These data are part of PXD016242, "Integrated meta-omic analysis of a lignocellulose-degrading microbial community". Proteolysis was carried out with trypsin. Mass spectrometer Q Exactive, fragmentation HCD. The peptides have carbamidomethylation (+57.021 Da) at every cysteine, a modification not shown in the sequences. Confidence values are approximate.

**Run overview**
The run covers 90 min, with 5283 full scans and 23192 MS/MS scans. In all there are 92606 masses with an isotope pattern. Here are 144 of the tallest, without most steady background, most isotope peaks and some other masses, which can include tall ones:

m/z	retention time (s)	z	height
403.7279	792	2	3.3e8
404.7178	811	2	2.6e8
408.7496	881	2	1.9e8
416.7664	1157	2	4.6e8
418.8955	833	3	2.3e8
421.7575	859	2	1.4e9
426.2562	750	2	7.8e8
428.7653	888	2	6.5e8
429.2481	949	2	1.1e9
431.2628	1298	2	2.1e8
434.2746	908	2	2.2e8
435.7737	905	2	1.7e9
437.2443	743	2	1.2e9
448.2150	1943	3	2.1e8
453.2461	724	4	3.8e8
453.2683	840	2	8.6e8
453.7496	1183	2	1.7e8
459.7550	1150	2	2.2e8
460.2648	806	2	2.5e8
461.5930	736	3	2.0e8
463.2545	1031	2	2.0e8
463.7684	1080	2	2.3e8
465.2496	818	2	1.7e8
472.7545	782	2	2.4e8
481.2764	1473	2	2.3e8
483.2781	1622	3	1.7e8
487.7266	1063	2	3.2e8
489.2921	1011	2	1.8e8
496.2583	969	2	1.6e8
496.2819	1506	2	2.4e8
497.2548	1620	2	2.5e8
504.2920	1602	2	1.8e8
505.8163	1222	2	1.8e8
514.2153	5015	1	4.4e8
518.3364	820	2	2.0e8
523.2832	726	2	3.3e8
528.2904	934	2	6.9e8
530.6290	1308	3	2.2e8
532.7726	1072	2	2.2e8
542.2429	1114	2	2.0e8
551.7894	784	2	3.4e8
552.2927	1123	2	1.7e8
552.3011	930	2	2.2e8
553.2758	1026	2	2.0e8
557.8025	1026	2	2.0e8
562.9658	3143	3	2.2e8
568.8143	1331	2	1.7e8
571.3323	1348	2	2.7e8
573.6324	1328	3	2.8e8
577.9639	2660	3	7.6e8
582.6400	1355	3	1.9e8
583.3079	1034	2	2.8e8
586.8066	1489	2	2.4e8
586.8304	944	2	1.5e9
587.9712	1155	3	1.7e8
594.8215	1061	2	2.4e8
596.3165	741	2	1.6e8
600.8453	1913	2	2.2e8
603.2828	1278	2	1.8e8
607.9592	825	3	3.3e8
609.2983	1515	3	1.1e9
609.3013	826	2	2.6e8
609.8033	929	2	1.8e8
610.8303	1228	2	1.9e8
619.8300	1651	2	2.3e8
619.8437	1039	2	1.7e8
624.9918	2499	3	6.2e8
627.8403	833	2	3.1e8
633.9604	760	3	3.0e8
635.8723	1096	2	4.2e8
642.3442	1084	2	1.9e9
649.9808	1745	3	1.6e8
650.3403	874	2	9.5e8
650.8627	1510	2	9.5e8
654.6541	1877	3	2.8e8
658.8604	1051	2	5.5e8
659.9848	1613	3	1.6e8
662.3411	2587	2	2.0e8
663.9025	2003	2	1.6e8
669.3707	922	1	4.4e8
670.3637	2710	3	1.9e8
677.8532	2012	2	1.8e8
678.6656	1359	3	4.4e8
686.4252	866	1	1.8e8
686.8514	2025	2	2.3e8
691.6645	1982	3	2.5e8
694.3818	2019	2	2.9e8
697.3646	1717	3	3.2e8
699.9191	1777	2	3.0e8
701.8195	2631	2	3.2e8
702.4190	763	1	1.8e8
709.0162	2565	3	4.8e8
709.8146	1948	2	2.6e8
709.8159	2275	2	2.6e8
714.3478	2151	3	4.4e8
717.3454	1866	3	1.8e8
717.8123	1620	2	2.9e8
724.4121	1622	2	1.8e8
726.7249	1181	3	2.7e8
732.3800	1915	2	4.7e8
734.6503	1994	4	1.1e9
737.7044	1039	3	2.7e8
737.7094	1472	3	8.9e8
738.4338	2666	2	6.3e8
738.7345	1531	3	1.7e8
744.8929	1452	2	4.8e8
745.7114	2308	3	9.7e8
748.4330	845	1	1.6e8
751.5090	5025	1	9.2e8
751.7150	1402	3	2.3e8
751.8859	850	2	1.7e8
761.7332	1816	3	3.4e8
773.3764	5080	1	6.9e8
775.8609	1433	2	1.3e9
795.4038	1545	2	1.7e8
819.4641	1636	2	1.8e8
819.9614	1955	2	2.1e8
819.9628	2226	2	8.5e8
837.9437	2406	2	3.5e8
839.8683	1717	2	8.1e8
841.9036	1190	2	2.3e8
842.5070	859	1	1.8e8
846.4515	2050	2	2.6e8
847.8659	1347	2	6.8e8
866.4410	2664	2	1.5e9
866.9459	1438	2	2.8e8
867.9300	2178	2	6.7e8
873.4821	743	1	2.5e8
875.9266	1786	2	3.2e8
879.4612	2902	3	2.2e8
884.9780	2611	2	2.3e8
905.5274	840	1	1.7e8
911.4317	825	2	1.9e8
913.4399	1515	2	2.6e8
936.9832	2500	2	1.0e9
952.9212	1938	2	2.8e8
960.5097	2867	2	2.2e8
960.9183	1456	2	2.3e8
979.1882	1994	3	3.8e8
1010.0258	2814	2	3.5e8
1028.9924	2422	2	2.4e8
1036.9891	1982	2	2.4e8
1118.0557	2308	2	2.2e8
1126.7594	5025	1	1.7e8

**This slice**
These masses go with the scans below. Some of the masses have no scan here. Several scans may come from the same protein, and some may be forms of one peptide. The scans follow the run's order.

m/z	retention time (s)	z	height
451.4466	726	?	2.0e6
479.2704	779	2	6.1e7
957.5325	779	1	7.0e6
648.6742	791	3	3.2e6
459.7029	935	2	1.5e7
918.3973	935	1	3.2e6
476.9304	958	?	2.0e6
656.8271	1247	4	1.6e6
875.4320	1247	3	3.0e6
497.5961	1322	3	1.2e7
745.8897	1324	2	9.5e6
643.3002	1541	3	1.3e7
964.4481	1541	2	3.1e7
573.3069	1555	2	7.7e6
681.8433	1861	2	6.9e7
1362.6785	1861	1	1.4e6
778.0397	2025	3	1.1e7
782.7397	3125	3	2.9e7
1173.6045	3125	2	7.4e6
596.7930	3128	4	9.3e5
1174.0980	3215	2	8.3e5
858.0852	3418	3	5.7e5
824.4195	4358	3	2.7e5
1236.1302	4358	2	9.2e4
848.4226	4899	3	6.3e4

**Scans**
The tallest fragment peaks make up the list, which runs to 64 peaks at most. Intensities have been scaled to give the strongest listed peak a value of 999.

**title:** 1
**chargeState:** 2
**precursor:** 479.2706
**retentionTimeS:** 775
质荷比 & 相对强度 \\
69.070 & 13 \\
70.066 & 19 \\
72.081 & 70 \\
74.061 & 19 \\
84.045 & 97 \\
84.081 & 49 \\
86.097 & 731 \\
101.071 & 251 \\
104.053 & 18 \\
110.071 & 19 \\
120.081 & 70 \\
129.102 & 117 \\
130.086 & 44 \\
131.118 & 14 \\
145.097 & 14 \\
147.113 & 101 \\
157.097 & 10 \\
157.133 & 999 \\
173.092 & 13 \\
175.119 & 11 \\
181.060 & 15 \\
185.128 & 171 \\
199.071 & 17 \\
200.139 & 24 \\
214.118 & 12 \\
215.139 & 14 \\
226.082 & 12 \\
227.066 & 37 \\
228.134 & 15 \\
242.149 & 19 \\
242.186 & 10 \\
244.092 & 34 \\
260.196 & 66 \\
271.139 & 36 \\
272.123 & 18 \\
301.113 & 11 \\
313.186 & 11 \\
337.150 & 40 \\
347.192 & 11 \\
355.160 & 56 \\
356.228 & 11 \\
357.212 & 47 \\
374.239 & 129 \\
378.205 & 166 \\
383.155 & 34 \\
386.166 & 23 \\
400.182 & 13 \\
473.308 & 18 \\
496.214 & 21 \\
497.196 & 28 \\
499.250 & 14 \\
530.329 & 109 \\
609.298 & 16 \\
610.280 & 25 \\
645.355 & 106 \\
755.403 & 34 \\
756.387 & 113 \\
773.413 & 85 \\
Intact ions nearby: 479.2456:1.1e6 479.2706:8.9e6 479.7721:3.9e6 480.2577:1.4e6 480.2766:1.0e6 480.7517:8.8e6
ID: AIQDGVNLK (prob. 99%)
Interpreted peaks:
  157.13 a2+
  86.10 immonium L/I
  101.07 immonium Q
  185.13 b2+
  378.21 y7-H2O++
  374.24 y3+
  129.10 y1-H2O+
  756.39 y7-NH3+
  530.33 y5+
  645.36 y6+
  147.11 y1+
  84.05 immonium Q-NH3
  773.41 y7+
  72.08 immonium V
  260.20 y2+
  84.08 immonium K-NH3
  357.21 y3-NH3+
  130.09 y1-NH3+
  271.14 int. GVN
  755.40 y7-H2O+
  244.09 int. QD
  200.14 int. NL-CO
  386.17 int. DGVN
  242.15 int. IQ
  272.12 int. DGV
  473.31 y4+
  228.13 int. NL
  400.18 int. QDGV
  214.12 int. VN
  313.19 b3+
  356.23 y3-H2O+
  301.11 int. QDG
  157.10 int. GV
  242.19 y2-H2O+

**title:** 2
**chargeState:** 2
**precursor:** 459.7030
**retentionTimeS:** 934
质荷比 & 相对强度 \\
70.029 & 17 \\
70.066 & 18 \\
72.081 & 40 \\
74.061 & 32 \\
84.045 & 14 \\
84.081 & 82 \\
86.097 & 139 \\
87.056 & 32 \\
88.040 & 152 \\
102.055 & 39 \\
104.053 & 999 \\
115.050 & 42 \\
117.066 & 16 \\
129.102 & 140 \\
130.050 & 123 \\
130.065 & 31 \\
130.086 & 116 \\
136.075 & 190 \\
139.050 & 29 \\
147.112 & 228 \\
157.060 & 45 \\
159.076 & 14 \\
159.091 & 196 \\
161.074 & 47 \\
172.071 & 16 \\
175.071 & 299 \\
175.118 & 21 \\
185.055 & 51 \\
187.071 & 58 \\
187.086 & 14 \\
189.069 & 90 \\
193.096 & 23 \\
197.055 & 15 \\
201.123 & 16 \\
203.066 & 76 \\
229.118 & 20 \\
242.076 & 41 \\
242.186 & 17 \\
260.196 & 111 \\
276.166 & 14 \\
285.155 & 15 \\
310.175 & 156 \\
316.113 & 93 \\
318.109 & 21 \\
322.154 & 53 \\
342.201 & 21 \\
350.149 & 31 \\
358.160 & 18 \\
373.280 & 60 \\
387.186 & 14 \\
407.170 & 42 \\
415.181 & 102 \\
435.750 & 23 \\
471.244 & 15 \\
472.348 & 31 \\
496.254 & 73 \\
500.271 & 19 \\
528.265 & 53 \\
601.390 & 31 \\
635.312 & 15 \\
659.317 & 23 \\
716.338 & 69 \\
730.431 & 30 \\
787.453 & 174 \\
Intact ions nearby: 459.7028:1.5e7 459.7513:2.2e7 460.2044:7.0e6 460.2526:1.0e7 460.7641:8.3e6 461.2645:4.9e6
ID: DSGYWYK (prob. 99%)
Interpreted peaks:
  175.07 a2+
  147.11 y1+
  159.09 immonium W
  136.08 immonium Y
  310.18 y2+
  88.04 a1+
  129.10 y1-H2O+
  130.09 y1-NH3+
  84.08 immonium K-NH3
  203.07 b2+
  496.25 y3+
  716.34 y5+
  185.06 b2-H2O+
  407.17 int. GYW
  242.08 b3-H2O+
  659.32 y4+
Another precursor seems to contribute: MGEEVILK, charge 2, m/z 459.75; its peaks: b2+ 189.07, y2+ 260.20, b3+ 318.11, y3+ 373.28, y4+ 472.35, y5+ 601.39, y6+ 730.43, y7+ 787.45

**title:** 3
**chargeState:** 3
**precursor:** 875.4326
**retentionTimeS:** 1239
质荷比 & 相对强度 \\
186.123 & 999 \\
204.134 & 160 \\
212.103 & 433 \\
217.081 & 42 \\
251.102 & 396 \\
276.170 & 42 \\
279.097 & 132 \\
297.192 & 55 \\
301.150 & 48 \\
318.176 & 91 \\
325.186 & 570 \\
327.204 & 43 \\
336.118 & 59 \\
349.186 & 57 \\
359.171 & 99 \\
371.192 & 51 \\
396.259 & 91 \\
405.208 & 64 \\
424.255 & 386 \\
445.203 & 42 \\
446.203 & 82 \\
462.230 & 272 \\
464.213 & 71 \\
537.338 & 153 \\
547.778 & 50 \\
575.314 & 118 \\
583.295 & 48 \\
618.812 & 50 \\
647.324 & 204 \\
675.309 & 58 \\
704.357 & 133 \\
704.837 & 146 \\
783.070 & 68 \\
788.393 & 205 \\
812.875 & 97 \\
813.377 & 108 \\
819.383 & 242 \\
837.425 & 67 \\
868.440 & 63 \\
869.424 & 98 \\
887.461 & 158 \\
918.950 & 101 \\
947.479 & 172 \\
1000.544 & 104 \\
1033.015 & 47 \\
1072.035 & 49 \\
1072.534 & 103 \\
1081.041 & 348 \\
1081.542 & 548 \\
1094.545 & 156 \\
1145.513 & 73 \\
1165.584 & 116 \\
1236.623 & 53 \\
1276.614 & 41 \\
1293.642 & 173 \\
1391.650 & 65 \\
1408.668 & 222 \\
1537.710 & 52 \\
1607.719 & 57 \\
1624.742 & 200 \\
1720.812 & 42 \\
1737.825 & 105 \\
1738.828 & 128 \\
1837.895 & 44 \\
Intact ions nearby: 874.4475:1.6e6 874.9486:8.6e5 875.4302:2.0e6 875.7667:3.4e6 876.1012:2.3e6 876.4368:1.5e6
ID: DYGKPNIVISEN[Deamidated]GAAFKDEIGSNGK (prob. 99%)
Interpreted peaks:
  186.12 y2-H2O+
  325.19 int. PNI
  1081.54 y21++ M+1
  212.10 int. PN
  251.10 a2+
  424.26 int. PNIV
  1081.04 y21++
  462.23 y5+
  819.38 y8+
  1408.67 y14+
  788.39 b7+
  647.32 y13++
  1624.74 y16+
  1293.64 y13+
  947.48 y9+
  204.13 y2+
  887.46 b8+
  1094.55 y10+
  537.34 int. PNIVI
  704.84 y14++
  704.36 y7+
  279.10 b2+
  1738.83 y17+ M+1
  575.31 y6+
  1165.58 y11+
  813.38 y16++ M+1
  1737.83 y17+
  1000.54 b9+
  1072.53 y21-NH3++
  918.95 y18++
  869.42 y17++
  812.88 y16++
  318.18 y3+
  446.20 b4-H2O+
  464.21 b4+
  1391.65 y14-NH3+
  405.21 y4+
  336.12 b3+
  675.31 b6+
  349.19 int. YGK
  1607.72 y16-NH3+
  1236.62 y12+
  1537.71 y15+
  547.78 y10++
  618.81 y12++
  1072.04 y21-H2O++
  301.15 y3-NH3+
  583.30 y11++
  327.20 int. NIV
  217.08 int. SE
  445.20 y5-NH3+
  1720.81 y17-NH3+
  276.17 int. FK
  1276.61 y13-NH3+

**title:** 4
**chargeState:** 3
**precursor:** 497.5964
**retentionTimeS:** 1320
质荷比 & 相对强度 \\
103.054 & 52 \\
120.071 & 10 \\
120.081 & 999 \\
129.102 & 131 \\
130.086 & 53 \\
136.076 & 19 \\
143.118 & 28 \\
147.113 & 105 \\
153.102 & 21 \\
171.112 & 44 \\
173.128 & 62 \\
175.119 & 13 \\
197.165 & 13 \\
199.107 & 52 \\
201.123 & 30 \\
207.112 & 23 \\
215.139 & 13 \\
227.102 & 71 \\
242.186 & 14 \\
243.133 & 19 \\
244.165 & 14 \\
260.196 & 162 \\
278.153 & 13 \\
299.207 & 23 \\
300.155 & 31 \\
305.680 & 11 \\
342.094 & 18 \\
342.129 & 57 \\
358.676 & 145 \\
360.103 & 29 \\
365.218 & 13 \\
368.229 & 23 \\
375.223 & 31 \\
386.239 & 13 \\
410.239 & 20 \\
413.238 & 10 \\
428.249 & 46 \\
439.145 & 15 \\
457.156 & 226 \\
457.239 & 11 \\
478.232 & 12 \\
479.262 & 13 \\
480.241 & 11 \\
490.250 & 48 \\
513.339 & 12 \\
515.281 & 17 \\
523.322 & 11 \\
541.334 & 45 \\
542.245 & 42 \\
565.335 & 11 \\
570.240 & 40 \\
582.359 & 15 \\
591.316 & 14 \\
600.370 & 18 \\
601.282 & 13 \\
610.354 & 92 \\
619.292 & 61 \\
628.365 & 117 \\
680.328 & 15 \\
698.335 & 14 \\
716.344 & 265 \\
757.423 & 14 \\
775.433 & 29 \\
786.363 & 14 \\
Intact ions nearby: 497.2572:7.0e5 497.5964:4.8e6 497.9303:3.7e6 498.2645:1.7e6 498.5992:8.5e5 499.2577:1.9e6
ID: KGIELSFPEDDLK (prob. 99%)
Interpreted peaks:
  120.08 immonium F
  716.34 y6+
  457.16 int. PEDD
  260.20 y2+
  358.68 y6++
  129.10 y1-H2O+
  628.37 b6+
  147.11 y1+
  610.35 b6-H2O+
  227.10 int. PE
  173.13 int. LS-CO
  619.29 y5+
  342.13 int. PED
  130.09 y1-NH3+
  199.11 int. PE-CO
  490.25 y4+
  428.25 b4+
  541.33 b5+
  171.11 int. GI
  570.24 int. PEDDL
  375.22 y3+
  300.16 int. GIE
  201.12 int. LS
  775.43 b7+
  360.10 int. EDD
  143.12 int. GI-CO
  299.21 b3+
  410.24 b4-H2O+
  243.13 int. IE
  342.09 int. EDD-H2O
  600.37 a6+
  757.42 b7-H2O+
  698.34 y6-H2O+
  242.19 y2-H2O+
  215.14 int. IE-CO
  601.28 y5-H2O+
  513.34 a5+
  305.68 b6-H2O++
  523.32 b5-H2O+
  413.24 int. GIEL

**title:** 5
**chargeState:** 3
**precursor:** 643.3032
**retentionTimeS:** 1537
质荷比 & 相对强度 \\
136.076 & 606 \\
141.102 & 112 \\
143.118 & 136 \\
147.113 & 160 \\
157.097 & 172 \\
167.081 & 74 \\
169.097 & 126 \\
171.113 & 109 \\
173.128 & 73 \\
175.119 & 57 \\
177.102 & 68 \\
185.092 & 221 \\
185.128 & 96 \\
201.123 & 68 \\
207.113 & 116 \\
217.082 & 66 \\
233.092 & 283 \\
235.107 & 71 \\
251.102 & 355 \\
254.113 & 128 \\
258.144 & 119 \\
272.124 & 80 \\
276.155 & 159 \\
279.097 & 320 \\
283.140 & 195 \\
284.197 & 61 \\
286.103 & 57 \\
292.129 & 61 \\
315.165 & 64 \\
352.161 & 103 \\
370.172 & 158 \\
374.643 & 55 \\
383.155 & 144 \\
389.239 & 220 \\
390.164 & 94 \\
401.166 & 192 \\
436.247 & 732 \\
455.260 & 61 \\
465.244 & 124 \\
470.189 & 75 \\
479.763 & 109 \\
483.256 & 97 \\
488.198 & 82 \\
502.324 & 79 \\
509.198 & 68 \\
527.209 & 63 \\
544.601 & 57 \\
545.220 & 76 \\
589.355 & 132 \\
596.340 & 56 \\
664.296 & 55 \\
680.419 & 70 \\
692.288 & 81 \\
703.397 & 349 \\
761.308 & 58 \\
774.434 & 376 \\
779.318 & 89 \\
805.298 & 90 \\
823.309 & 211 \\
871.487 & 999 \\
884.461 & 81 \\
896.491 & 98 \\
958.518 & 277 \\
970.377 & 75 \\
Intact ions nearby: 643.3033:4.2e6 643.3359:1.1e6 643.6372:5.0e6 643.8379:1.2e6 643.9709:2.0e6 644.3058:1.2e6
ID: YDPSSESGFSPANSILEK (prob. 99%)
Interpreted peaks:
  871.49 y8+
  436.25 y8++
  136.08 immonium Y
  774.43 y7+
  251.10 a2+
  703.40 y6+
  279.10 b2+
  958.52 y9+
  185.09 int. PS
  389.24 y3+
  823.31 b8+
  283.14 int. PAN
  401.17 int. PSSE
  157.10 int. PS-CO
  147.11 y1+
  276.16 y2+
  370.17 int. SPAN
  589.36 y5+
  254.11 int. PSS-H2O
  169.10 int. PA
  258.14 y2-H2O+
  207.11 int. FS-CO
  141.10 int. PA-CO
  479.76 y9++
  483.26 int. PANSI
  805.30 b8-H2O+
  488.20 int. PSSES
  272.12 int. PSS
  502.32 y4+
  545.22 int. PSSESG
  970.38 b9+
  167.08 int. PS-H2O
  173.13 int. SI-CO
  235.11 int. FS
  201.12 int. SI
  217.08 int. SE
  315.17 int. NSI
  292.13 int. SGF
  596.34 int. PANSIL

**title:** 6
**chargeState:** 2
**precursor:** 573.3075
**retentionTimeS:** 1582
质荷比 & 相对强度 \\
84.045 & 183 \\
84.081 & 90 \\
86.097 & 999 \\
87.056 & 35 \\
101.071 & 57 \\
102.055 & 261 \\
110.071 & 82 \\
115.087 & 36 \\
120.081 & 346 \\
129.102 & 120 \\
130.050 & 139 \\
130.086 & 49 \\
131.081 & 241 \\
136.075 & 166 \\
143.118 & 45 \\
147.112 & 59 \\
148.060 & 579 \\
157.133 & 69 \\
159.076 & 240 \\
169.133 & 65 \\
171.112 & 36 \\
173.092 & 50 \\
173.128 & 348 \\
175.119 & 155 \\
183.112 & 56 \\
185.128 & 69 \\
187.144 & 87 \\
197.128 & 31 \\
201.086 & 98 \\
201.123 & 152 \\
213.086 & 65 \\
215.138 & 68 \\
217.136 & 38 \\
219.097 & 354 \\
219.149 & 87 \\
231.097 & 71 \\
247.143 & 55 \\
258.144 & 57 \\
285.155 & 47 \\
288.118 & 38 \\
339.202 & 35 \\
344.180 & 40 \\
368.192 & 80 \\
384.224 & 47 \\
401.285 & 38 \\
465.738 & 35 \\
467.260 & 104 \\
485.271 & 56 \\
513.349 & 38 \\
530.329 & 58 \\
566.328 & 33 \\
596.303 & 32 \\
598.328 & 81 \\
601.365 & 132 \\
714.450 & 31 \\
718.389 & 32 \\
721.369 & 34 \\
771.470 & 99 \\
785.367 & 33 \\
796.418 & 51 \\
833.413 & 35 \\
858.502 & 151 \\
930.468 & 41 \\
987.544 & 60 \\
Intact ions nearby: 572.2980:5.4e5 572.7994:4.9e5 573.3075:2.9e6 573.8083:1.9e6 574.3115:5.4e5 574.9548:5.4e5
ID: SAESGLAELLR (prob. 90%)
Interpreted peaks:
  86.10 immonium L/I
  102.06 immonium E
  131.08 a2+
  159.08 b2+
  84.05 immonium E-H2O
  175.12 y1+
  858.50 y8+
  601.37 y5+
  771.47 y7+
  987.54 y9+
  530.33 y4+
  258.14 int. SGL
  485.27 y9-H2O++
  288.12 b3+
  401.29 y3+
  714.45 y6+

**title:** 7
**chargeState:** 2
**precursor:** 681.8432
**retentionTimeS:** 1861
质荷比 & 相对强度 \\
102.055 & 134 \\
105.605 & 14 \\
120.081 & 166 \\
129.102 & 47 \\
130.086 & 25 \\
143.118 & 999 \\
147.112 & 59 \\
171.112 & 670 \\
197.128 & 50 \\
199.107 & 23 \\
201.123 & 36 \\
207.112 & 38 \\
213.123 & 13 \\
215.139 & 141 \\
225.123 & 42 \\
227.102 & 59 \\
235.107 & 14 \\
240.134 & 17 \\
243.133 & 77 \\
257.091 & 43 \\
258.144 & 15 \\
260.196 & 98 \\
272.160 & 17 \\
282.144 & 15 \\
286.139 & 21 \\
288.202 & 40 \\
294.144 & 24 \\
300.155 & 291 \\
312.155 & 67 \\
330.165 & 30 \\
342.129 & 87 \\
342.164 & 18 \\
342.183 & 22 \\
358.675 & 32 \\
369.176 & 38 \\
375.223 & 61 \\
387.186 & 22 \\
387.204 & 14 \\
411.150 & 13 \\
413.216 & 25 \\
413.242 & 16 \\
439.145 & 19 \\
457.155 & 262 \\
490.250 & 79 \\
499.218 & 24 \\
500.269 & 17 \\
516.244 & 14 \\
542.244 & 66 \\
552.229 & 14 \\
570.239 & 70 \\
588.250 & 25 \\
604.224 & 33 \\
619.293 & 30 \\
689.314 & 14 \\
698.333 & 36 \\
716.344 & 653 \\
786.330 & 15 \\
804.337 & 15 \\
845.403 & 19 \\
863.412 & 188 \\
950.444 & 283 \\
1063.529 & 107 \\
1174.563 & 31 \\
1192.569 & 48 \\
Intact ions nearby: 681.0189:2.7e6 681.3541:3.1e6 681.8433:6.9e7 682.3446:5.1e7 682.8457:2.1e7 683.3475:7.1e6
Relative to scan 4, this peptide measures about 128.10 Da lighter. Shared peaks include scan 4's y1+, y2+, y3+, y4+, y5+, y6+ and y6++. Moved by the same mass: that scan's b3+ to 171.11 (b2+ here), b4+ to 300.16 (b3+ here), b5+ to 413.24 (b4+ here), b6+ to 500.27 (b5+ here).
ID: GIELSFPEDDLK (prob. 99%)
Interpreted peaks:
  143.12 a2+
  171.11 b2+
  716.34 y6+
  300.16 b3+
  950.44 y8+
  457.16 int. PEDD
  863.41 y7+
  120.08 immonium F
  215.14 int. IE-CO
  102.06 immonium E
  1063.53 y9+
  260.20 y2+
  342.13 int. PED
  490.25 y4+
  243.13 int. IE
  570.24 int. PEDDL
  312.16 int. ELS-H2O
  375.22 y3+
  147.11 y1+
  227.10 int. PE
  1192.57 y10+
  129.10 y1-H2O+
  225.12 int. IE-H2O
  207.11 int. SF-CO
  698.33 y6-H2O+
  201.12 int. LS
  358.68 y6++
  1174.56 y10-H2O+
  330.17 int. ELS
  619.29 y5+
  130.09 y1-NH3+
  199.11 int. PE-CO
  845.40 y7-H2O+
  272.16 a3+
  500.27 b5+
  413.24 b4+
  282.14 b3-H2O+
  235.11 int. SF

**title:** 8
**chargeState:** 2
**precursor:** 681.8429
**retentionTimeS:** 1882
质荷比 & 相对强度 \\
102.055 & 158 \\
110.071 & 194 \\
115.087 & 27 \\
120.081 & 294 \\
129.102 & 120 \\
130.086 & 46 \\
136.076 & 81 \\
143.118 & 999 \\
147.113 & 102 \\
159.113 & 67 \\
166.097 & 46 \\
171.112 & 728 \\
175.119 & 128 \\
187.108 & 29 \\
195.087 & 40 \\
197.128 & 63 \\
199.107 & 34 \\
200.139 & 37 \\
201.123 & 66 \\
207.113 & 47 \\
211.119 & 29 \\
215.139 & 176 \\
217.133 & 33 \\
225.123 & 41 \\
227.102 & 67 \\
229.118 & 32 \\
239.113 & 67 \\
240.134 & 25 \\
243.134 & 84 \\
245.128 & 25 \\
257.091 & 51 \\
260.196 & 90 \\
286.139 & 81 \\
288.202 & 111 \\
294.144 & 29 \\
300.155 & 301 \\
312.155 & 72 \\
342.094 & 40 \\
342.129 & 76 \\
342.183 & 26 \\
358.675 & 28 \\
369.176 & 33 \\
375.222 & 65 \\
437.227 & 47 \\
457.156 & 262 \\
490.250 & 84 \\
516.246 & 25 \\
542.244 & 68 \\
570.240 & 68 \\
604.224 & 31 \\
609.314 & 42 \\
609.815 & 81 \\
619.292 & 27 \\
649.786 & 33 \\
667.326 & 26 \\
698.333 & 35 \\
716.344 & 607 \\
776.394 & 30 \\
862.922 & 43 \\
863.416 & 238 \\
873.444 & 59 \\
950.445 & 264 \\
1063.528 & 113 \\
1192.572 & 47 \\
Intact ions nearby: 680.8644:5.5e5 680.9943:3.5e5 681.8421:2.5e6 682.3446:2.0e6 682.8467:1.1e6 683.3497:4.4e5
Same precursor as scan 7 and at about the same time. The peaks in common include that scan's y4+, y5+, y6+, y6++, y7+, y8+, y9+ and y10+.
ID: GIELSFPEDDLK (prob. 99%)
Interpreted peaks:
  143.12 a2+
  171.11 b2+
  716.34 y6+
  300.16 b3+
  120.08 immonium F
  950.45 y8+
  457.16 int. PEDD
  863.42 y7+
  215.14 int. IE-CO
  102.06 immonium E
  129.10 y1-H2O+
  1063.53 y9+
  147.11 y1+
  260.20 y2+
  243.13 int. IE
  490.25 y4+
  342.13 int. PED
  570.24 int. PEDDL
  227.10 int. PE
  201.12 int. LS
  375.22 y3+
  1192.57 y10+
  130.09 y1-NH3+
  225.12 int. IE-H2O
  698.33 y6-H2O+
  199.11 int. PE-CO
  217.13 int. FP-CO
  229.12 int. DL
  358.68 y6++
  619.29 y5+
  245.13 int. FP

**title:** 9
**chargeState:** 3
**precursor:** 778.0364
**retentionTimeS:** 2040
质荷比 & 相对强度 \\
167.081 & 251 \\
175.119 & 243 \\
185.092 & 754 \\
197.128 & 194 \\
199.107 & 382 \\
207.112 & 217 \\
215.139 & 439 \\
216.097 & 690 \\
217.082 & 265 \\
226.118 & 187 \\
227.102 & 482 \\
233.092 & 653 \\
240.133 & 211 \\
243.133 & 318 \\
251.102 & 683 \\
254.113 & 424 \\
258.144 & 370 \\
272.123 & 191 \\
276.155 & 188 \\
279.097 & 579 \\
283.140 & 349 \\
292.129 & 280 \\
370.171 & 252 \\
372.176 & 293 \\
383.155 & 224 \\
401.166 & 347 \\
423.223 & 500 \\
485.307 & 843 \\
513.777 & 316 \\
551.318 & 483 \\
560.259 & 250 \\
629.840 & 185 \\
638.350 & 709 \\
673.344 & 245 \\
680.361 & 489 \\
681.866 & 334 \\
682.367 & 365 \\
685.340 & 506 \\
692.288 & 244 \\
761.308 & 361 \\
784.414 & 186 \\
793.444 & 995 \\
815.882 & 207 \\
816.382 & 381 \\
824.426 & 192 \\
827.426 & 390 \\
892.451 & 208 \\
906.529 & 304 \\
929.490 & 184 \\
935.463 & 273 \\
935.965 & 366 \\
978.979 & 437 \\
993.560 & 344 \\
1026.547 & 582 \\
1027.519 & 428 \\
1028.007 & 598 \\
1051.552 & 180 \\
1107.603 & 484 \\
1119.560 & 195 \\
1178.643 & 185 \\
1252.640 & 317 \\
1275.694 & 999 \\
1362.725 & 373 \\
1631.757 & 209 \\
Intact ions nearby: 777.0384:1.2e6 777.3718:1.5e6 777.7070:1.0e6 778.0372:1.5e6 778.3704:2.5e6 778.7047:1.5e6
Compared with scan 5, the neutral mass is about 404.20 Da heavier. The peaks in common include that scan's b2+ and y2+. Moved by the same mass: that scan's y1+ to 551.32 (y4+ here), y3+ to 793.44 (y6+ here), y4+ to 906.53 (y7+ here), y5+ to 993.56 (y8+ here), y6+ to 1107.60 (y9+ here).
ID: YDPSSESGFSPANSILEKFEK (prob. 99%)
Interpreted peaks:
  1275.69 y11+
  793.44 y6+
  185.09 int. PS
  638.35 y11++
  251.10 a2+
  279.10 b2+
  685.34 y19+++
  423.22 y3+
  680.36 y5+
  1107.60 y9+
  551.32 y4+
  215.14 int. LE-CO
  978.98 y18++
  254.11 int. PSS-H2O
  827.43 y15++
  1362.73 y12+
  258.14 y2-H2O+
  935.97 y17++ M+1
  682.37 y12++ M+1
  283.14 int. PAN
  401.17 int. PSSE
  993.56 y8+
  681.87 y12++
  243.13 int. LE
  906.53 y7+
  292.13 int. SGF
  935.46 y17++
  217.08 int. SE
  370.17 int. SPAN
  167.08 int. PS-H2O
  272.12 int. PSS
  276.16 y2+
  629.84 y11-NH3++
  1178.64 y10+

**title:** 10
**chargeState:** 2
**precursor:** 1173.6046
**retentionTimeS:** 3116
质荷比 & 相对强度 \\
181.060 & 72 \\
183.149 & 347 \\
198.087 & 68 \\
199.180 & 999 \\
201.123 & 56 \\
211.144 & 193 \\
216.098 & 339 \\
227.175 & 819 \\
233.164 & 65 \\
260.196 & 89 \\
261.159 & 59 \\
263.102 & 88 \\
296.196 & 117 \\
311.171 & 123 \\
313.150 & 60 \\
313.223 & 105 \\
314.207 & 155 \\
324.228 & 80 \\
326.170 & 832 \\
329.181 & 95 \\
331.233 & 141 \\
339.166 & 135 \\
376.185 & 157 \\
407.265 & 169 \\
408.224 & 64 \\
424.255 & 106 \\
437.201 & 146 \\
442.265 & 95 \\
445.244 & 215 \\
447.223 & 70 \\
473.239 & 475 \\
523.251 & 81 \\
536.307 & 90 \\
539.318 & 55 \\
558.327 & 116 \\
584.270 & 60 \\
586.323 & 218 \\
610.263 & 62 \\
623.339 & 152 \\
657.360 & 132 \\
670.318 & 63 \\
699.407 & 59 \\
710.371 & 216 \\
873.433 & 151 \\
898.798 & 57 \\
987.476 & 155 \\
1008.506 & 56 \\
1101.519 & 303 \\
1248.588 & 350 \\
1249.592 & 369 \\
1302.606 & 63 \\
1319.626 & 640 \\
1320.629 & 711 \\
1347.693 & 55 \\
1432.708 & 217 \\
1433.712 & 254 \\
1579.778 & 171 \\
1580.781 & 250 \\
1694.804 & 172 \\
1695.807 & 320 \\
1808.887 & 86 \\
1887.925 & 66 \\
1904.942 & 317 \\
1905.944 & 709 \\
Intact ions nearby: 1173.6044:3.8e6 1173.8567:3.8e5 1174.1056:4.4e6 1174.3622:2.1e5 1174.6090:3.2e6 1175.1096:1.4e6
ID: LISQPIDFIAFNNYSSEFIK (prob. 99%)
Interpreted peaks:
  199.18 a2+
  326.17 int. PID
  227.18 b2+
  1320.63 y11+ M+1
  1905.94 y16+ M+1
  1319.63 y11+
  473.24 int. PIDF
  1249.59 y10+ M+1
  1248.59 y10+
  183.15 int. PI-CO
  216.10 int. SQ
  1695.81 y14+ M+1
  1904.94 y16+
  1101.52 y9+
  1433.71 y12+ M+1
  1580.78 y13+ M+1
  586.32 int. PIDFI
  1432.71 y12+
  710.37 y6+
  211.14 int. PI
  1694.80 y14+
  1579.78 y13+
  407.27 y3+
  376.19 int. IDF
  987.48 y8+
  314.21 b3+
  623.34 y5+
  873.43 y7+
  657.36 int. PIDFIA
  311.17 int. ISQ-H2O
  296.20 b3-H2O+
  424.26 b4-H2O+
  442.27 b4+
  329.18 int. ISQ
  536.31 y4+
  260.20 y2+
  263.10 int. DF
  447.22 int. DFIA
  198.09 int. SQ-H2O
  1887.93 y16-NH3+
  233.16 int. FI-CO
  1302.61 y11-NH3+
  313.15 int. SQP
  261.16 int. FI
  201.12 int. IS
  539.32 b5+

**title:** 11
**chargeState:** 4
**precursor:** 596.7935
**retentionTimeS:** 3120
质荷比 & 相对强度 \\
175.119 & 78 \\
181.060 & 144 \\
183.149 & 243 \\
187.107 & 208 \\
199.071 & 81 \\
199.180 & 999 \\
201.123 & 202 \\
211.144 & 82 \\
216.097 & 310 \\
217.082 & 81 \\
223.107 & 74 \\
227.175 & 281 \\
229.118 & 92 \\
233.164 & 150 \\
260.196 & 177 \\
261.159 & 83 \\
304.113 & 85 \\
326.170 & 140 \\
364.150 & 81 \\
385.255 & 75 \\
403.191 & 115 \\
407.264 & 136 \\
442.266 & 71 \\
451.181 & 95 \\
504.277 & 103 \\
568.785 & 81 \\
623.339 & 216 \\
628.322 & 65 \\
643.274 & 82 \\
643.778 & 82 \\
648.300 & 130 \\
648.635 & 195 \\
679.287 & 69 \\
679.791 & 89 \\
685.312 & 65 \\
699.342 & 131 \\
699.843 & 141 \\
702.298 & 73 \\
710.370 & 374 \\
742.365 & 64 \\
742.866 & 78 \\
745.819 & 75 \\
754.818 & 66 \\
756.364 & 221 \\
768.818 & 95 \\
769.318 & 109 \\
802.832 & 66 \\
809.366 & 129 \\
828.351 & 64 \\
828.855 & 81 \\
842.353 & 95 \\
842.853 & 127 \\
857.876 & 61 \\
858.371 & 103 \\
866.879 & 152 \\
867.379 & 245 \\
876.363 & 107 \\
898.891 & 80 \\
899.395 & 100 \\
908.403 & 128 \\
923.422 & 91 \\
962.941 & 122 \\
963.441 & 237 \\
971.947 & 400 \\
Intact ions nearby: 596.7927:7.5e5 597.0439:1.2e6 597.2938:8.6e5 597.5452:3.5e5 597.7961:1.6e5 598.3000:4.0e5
ID: unknown

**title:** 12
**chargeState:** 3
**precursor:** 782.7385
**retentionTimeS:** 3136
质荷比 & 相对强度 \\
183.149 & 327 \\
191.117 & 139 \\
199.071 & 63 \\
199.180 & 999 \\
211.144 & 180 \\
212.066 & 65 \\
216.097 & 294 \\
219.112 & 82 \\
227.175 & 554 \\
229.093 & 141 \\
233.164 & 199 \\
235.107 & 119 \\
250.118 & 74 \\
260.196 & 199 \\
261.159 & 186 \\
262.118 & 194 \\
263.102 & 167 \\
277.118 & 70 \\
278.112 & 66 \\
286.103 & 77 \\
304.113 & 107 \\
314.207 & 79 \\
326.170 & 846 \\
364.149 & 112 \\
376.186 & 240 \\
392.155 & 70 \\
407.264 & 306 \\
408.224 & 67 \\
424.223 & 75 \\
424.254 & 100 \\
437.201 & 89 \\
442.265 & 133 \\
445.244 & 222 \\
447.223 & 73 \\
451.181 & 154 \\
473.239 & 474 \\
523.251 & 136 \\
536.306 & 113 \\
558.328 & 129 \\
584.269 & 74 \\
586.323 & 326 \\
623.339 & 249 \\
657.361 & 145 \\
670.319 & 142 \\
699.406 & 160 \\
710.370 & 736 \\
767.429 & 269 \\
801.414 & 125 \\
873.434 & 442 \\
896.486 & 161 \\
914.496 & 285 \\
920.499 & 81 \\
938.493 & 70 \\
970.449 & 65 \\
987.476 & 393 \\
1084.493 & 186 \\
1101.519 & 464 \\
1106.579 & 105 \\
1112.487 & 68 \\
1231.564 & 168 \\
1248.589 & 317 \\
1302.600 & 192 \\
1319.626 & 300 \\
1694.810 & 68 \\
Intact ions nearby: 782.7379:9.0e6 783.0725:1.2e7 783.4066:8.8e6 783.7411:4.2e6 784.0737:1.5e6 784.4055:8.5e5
Same neutral mass as scan 10, at another charge and at about the same time. Shared peaks include that scan's y5+, y6+, y7+, y8+, y9+, y10+, y11+ and y14+.
ID: LISQPIDFIAFNNYSSEFIK (prob. 99%)
Interpreted peaks:
  199.18 a2+
  326.17 int. PID
  710.37 y6+
  227.18 b2+
  473.24 int. PIDF
  1101.52 y9+
  873.43 y7+
  987.48 y8+
  183.15 int. PI-CO
  586.32 int. PIDFI
  1248.59 y10+
  407.26 y3+
  1319.63 y11+
  216.10 int. SQ
  914.50 b8+
  767.43 b7+
  623.34 y5+
  376.19 int. IDF
  233.16 int. FI-CO
  260.20 y2+
  262.12 int. FN
  1302.60 y11-NH3+
  1084.49 y9-NH3+
  261.16 int. FI
  211.14 int. PI
  1231.56 y10-NH3+
  263.10 int. DF
  896.49 b8-H2O+
  451.18 int. SSEF
  657.36 int. PIDFIA
  229.09 int. NN
  191.12 int. AF-CO
  442.27 b4+
  235.11 int. DF-CO
  536.31 y4+
  364.15 int. SEF
  304.11 int. SSE
  424.25 b4-H2O+
  219.11 int. AF
  314.21 b3+
  286.10 int. SSE-H2O
  250.12 int. NY-CO
  447.22 int. DFIA
  277.12 int. EF
  392.16 int. NNY
  1694.81 y14+
  278.11 int. NY
  970.45 y8-NH3+

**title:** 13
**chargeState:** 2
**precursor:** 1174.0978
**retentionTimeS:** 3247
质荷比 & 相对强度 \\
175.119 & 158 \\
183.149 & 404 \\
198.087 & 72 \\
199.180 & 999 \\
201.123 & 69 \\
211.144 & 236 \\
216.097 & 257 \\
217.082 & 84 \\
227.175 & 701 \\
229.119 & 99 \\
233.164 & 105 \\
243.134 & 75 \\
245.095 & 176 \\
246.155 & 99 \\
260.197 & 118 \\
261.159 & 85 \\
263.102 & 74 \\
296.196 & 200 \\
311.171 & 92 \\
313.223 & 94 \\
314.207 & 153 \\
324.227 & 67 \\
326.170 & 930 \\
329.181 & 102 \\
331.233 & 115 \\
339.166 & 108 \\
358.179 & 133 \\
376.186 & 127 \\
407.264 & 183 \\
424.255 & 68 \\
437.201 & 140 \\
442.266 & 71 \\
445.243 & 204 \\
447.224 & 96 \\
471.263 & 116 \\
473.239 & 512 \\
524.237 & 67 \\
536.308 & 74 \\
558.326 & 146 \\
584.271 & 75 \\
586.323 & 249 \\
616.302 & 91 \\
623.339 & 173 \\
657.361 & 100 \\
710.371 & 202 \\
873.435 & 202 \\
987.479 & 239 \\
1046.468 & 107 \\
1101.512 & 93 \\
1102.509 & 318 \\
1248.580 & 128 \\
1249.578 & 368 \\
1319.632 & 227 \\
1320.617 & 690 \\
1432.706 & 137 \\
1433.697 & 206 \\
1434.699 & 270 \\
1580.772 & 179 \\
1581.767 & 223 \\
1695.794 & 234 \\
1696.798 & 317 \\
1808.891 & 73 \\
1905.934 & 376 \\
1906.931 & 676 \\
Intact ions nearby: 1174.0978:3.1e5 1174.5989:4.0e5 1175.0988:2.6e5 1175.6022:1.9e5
Relative to scan 10, this peptide measures about 0.99 Da heavier. Shared peaks include that scan's b4+, y2+, y3+, y4+, y5+, y6+, y7+ and y8+. Shifted by that mass: that scan's y9+ to 1102.51, y10+ to 1249.58, y11+ to 1320.62, y12+ to 1433.70, y13+ to 1580.77.
ID: LISQPIDFIAFN[Deamidated]NYSSEFIK (prob. 95%)
Interpreted peaks:
  199.18 a2+
  326.17 int. PID
  227.18 b2+
  1320.62 y11+
  1906.93 y16+ M+1
  473.24 int. PIDF
  183.15 int. PI-CO
  1905.93 y16+
  1249.58 y10+
  1102.51 y9+
  1696.80 y14+ M+1
  1434.70 y12+ M+1
  216.10 int. SQ
  586.32 int. PIDFI
  987.48 y8+
  211.14 int. PI
  1695.79 y14+
  1581.77 y13+ M+1
  1433.70 y12+
  710.37 y6+
  873.44 y7+
  296.20 b3-H2O+
  407.26 y3+
  1580.77 y13+
  623.34 y5+
  314.21 b3+
  376.19 int. IDF
  260.20 y2+
  233.16 int. FI-CO
  329.18 int. ISQ
  657.36 int. PIDFIA
  229.12 int. ID
  447.22 int. DFIA
  311.17 int. ISQ-H2O
  261.16 int. FI
  217.08 int. SE
  263.10 int. DF
  536.31 y4+
  1808.89 y15+
  198.09 int. SQ-H2O
  442.27 b4+
  201.12 int. IS
  424.26 b4-H2O+

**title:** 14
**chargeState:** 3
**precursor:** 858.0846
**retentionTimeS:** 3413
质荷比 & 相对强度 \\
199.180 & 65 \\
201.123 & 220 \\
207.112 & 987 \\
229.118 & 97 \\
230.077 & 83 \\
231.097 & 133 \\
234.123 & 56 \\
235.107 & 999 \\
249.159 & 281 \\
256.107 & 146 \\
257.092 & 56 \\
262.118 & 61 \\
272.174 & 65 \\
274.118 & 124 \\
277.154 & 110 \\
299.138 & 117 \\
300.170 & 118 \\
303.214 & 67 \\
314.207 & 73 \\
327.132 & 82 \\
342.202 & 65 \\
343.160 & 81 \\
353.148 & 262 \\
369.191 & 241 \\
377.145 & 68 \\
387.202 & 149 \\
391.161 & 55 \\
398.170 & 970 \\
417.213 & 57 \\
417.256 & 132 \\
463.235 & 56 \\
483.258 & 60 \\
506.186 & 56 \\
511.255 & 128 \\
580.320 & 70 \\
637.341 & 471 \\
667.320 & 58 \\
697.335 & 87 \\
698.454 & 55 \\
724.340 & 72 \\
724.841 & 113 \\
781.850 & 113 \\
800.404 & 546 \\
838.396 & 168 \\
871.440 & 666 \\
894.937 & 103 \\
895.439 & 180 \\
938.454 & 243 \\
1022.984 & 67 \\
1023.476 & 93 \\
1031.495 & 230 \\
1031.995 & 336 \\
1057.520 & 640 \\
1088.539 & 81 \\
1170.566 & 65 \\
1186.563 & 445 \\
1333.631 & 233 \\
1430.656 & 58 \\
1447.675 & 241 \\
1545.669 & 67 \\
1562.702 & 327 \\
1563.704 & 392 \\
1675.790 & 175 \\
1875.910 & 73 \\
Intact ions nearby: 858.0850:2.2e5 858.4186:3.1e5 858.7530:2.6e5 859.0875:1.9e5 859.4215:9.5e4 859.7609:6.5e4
ID: AYYLWSLLDNFEWAYGYNKR (prob. 99%)
Interpreted peaks:
  235.11 b2+
  207.11 a2+
  398.17 b3+
  871.44 y7+
  1057.52 y8+
  800.40 y6+
  637.34 y5+
  1186.56 y9+
  1563.70 y12+ M+1
  1032.00 y16++ M+1
  1562.70 y12+
  249.16 int. YL-CO
  938.45 y15++
  369.19 int. LWS-H2O
  1447.68 y11+
  1333.63 y10+
  1031.50 y16++
  201.12 int. SL
  895.44 y14++ M+1
  1675.79 y13+
  838.40 y13++
  387.20 int. LWS
  256.11 int. WS-H2O
  417.26 y3+
  511.26 b4+
  274.12 int. WS
  300.17 int. LW
  299.14 int. YY-CO
  724.84 y11++ M+1
  781.85 y12++
  277.15 int. YL
  894.94 y14++
  229.12 int. LD
  697.34 b5+
  230.08 int. DN
  327.13 int. YY
  343.16 int. LDN
  1875.91 y15+
  314.21 int. SLL
  724.34 y11++
  580.32 y4+
  377.15 int. DNF
  1545.67 y12-NH3+
  303.21 y2+
  1022.98 y16-NH3++
  272.17 int. LW-CO
  342.20 int. LLD
  262.12 int. NF
  483.26 a4+
  1430.66 y11-NH3+
  667.32 y10++
  463.24 int. YLW
  506.19 int. DNFE
  234.12 int. NF-CO
  391.16 int. NFE

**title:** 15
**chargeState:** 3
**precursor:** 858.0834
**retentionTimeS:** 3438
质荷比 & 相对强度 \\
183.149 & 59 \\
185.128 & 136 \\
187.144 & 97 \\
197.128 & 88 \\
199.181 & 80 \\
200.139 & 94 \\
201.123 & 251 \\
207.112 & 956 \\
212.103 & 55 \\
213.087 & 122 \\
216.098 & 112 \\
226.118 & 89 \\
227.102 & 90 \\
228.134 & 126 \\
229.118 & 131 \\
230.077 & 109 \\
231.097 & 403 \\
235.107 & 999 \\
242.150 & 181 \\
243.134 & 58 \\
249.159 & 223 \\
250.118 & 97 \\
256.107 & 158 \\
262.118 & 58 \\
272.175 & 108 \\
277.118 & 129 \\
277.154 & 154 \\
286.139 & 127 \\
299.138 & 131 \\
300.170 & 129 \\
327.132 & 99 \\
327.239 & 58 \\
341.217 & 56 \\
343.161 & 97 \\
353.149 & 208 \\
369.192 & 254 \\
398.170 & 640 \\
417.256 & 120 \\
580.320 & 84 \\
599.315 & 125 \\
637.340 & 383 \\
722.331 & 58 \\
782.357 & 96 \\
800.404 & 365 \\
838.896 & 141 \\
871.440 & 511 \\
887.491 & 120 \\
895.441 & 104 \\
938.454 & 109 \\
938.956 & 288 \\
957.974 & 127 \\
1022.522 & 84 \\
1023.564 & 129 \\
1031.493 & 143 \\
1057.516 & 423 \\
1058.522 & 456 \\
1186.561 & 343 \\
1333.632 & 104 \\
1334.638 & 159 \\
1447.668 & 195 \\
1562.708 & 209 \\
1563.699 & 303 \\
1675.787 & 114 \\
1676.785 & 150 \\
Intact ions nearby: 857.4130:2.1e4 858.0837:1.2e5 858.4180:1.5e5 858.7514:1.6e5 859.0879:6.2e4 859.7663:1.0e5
The same precursor as scan 14 and at about the same time. Recurring here: that scan's y8+, y9+, y10+, y11+, y12+, y13+, y15++ and y16++.
ID: AYYLWSLLDNFEWAYGYNKR (prob. 99%)
Interpreted peaks:
  235.11 b2+
  207.11 a2+
  398.17 b3+
  871.44 y7+
  1058.52 y8+ M+1
  1057.52 y8+
  637.34 y5+
  800.40 y6+
  1186.56 y9+
  1563.70 y12+ M+1
  201.12 int. SL
  249.16 int. YL-CO
  1562.71 y12+
  1447.67 y11+
  1334.64 y10+ M+1
  277.15 int. YL
  1676.79 y13+ M+1
  1031.49 y16++
  229.12 int. LD
  299.14 int. YY-CO
  277.12 int. FE
  300.17 int. LW
  417.26 y3+
  1675.79 y13+
  938.45 y15++
  230.08 int. DN
  272.18 int. LW-CO
  1333.63 y10+
  327.13 int. YY
  343.16 int. LDN
  580.32 y4+
  262.12 int. NF

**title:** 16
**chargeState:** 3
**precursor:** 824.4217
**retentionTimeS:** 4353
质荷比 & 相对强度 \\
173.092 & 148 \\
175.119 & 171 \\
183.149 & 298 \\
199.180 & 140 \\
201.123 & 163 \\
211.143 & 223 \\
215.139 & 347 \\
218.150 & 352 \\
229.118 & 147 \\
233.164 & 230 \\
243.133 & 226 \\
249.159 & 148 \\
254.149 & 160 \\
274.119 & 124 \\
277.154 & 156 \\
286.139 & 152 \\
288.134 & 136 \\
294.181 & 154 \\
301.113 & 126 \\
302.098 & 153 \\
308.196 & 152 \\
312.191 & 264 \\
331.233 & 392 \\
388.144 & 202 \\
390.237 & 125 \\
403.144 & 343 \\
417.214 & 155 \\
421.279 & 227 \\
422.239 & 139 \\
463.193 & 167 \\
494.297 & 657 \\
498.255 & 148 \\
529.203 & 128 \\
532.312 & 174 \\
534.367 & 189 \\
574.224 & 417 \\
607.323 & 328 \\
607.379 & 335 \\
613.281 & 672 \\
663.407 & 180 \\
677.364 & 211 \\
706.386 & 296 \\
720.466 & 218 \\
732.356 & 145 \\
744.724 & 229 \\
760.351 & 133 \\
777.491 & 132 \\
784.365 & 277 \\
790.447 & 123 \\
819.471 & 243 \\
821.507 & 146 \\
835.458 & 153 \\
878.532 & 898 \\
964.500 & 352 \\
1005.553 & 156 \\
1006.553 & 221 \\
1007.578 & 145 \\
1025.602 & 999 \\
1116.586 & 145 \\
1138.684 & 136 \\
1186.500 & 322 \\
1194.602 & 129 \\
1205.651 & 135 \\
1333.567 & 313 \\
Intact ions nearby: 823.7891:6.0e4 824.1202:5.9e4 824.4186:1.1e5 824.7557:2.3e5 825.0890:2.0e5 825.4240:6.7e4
ID: WSDGQPITADDFIFGTLLYLAK (prob. 99%)
Interpreted peaks:
  1025.60 y9+
  878.53 y8+
  613.28 int. PITADD
  494.30 y4+
  574.22 b5+
  331.23 y3+
  218.15 y2+
  403.14 int. TADD
  607.38 y5+
  1186.50 b11+
  1333.57 b12+
  784.37 b7+
  312.19 int. PIT
  720.47 y6+
  388.14 int. SDGQ
  201.12 y2-NH3+
  294.18 int. PIT-H2O
  302.10 int. ADD
  498.26 int. PITAD
  821.51 y7+
  1138.68 y10+
  301.11 int. DGQ
  390.24 int. LLY
  274.12 b2+

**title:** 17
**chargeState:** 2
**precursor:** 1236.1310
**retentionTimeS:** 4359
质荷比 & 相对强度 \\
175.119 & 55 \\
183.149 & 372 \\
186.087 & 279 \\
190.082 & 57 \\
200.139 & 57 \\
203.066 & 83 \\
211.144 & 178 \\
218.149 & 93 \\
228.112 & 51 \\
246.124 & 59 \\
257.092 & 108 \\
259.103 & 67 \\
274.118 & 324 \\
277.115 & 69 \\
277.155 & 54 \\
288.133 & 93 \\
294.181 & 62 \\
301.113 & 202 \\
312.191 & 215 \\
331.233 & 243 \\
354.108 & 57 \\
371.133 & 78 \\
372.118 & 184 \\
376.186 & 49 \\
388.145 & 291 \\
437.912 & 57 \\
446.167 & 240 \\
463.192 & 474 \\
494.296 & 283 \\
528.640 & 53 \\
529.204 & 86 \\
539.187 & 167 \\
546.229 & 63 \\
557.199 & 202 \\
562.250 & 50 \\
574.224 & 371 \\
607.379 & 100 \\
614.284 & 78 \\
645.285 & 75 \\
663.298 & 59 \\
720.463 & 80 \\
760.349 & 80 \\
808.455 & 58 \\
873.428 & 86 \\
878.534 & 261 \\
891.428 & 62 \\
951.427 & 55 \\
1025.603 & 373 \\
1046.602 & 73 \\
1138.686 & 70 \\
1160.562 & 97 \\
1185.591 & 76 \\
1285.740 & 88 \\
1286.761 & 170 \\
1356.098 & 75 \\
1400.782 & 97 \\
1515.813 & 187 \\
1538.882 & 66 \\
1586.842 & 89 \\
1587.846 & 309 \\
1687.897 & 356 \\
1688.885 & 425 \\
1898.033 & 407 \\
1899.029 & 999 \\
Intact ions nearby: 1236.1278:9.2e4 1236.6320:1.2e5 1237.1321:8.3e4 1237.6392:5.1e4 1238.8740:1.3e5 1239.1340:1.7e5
The same neutral mass as scan 16, in a different charge state and at about the same time. The peaks in common include scan 16's y2+, y3+, y4+, y5+, y6+, y8+, y9+ and y10+.
ID: WSDGQPITADDFIFGTLLYLAK (prob. 99%)
Interpreted peaks:
  1898.03 y17+
  1025.60 y9+
  574.22 b5+
  1687.90 y15+
  274.12 b2+
  388.15 int. SDGQ
  494.30 y4+
  878.53 y8+
  331.23 y3+
  446.17 b4+
  312.19 int. PIT
  301.11 int. DGQ
  557.20 b5-NH3+
  1515.81 y13+
  607.38 y5+
  1400.78 y12+
  218.15 y2+
  1586.84 y14+
  720.46 y6+
  371.13 b3-H2O+
  1138.69 y10+
  546.23 a5+
  294.18 int. PIT-H2O
  246.12 a2+
  200.14 y2-H2O+
  376.19 int. DFI

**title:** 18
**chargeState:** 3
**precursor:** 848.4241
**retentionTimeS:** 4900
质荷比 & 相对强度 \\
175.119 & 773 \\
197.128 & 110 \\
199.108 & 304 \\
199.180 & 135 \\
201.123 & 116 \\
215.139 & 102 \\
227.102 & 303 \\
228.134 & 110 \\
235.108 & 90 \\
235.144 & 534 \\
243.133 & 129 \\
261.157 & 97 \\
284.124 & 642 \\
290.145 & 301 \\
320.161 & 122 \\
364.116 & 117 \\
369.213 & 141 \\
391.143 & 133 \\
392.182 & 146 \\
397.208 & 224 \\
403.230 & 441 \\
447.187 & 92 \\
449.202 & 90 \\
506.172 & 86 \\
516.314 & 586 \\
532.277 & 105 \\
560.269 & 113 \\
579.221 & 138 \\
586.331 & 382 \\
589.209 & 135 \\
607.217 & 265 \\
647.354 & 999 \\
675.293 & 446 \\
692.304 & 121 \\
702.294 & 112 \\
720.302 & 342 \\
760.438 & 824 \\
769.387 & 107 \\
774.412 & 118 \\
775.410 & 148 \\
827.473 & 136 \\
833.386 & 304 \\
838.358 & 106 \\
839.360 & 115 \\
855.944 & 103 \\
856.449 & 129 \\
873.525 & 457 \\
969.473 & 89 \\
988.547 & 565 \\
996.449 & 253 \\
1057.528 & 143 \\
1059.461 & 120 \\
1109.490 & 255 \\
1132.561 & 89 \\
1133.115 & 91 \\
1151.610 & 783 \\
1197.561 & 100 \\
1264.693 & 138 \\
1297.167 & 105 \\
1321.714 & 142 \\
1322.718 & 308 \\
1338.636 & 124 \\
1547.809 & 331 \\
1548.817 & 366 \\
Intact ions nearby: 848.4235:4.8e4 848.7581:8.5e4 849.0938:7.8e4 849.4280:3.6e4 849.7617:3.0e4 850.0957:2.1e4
ID: TDM[Oxidation]GWIIYPEGLYDLLMLLDR (prob. 99%)
Interpreted peaks:
  647.35 y5+
  760.44 y6+
  1151.61 y9+
  175.12 y1+
  284.12 int. PEG
  516.31 y4+
  988.55 y8+
  873.53 y7+
  675.29 int. PEGLYD
  403.23 y3+
  1548.82 y13+ M+1
  720.30 b6+
  1547.81 y13+
  199.11 int. PE-CO
  833.39 b7+
  227.10 int. PE
  290.15 y2+
  607.22 b5+
  996.45 b8+
  397.21 int. PEGL
  392.18 int. LYD
  1321.71 y11+
  579.22 a5+
  1264.69 y10+
  589.21 b5-H2O+
  391.14 int. M[Oxidation]GW
  856.45 y14++ M+1
  692.30 a6+
  774.41 y13++
  364.12 b3+
  560.27 int. PEGLY
  702.29 b6-H2O+
  769.39 b7-CH4SO+
  855.94 y14++
  447.19 int. YPEG
  449.20 int. GLYD
  506.17 int. DM[Oxidation]GW

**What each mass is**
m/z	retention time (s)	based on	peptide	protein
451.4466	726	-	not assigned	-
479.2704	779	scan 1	AIQDGVNLK	bglA
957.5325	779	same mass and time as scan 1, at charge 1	AIQDGVNLK	bglA
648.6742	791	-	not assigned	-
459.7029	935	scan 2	DSGYWYK	bglA
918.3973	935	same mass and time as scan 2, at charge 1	DSGYWYK	bglA
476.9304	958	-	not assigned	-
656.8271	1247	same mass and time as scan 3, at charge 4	DYGKPNIVISEN[Deamidated]GAAFKDEIGSNGK	bglA
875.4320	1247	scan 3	DYGKPNIVISEN[Deamidated]GAAFKDEIGSNGK	bglA
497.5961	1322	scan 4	KGIELSFPEDDLK	bglA
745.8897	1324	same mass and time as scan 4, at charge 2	KGIELSFPEDDLK	bglA
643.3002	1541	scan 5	YDPSSESGFSPANSILEK	bglA
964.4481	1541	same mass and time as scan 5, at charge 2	YDPSSESGFSPANSILEK	bglA
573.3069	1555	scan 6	SAESGLAELLR	Bacterial extracellular solute-binding protein, family 5 (B5Y6V2)
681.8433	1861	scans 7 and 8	GIELSFPEDDLK	bglA
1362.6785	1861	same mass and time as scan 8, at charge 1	GIELSFPEDDLK	bglA
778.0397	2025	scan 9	YDPSSESGFSPANSILEKFEK	bglA
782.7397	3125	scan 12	LISQPIDFIAFNNYSSEFIK	bglA
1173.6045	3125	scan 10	LISQPIDFIAFNNYSSEFIK	bglA
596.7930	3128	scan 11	not assigned	-
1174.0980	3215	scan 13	LISQPIDFIAFN[Deamidated]NYSSEFIK	bglA
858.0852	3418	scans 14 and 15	AYYLWSLLDNFEWAYGYNKR	bglA
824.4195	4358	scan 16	WSDGQPITADDFIFGTLLYLAK	Bacterial extracellular solute-binding protein, family 5 (B5Y6V2)
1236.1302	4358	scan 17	WSDGQPITADDFIFGTLLYLAK	Bacterial extracellular solute-binding protein, family 5 (B5Y6V2)
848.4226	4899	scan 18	TDM[Oxidation]GWIIYPEGLYDLLMLLDR	bglA

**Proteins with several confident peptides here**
- Scans 1, 2, 3, 4, 5, 7, 8, 9, 10, 12, 13, 14, 15 and 18: 10 peptides of Beta-glucosidase A (bglA, P26208, Acetivibrio thermocellus). These scans cover residues 270-369, 389-417 and 434-440 of its 448 residues.
- Scans 6, 16 and 17: 2 peptides of Bacterial extracellular solute-binding protein, family 5 (COPRO5265_0129, B5Y6V2, Coprothermobacter proteolyticus). These scans cover residues 298-319 and 472-482 of its 796 residues.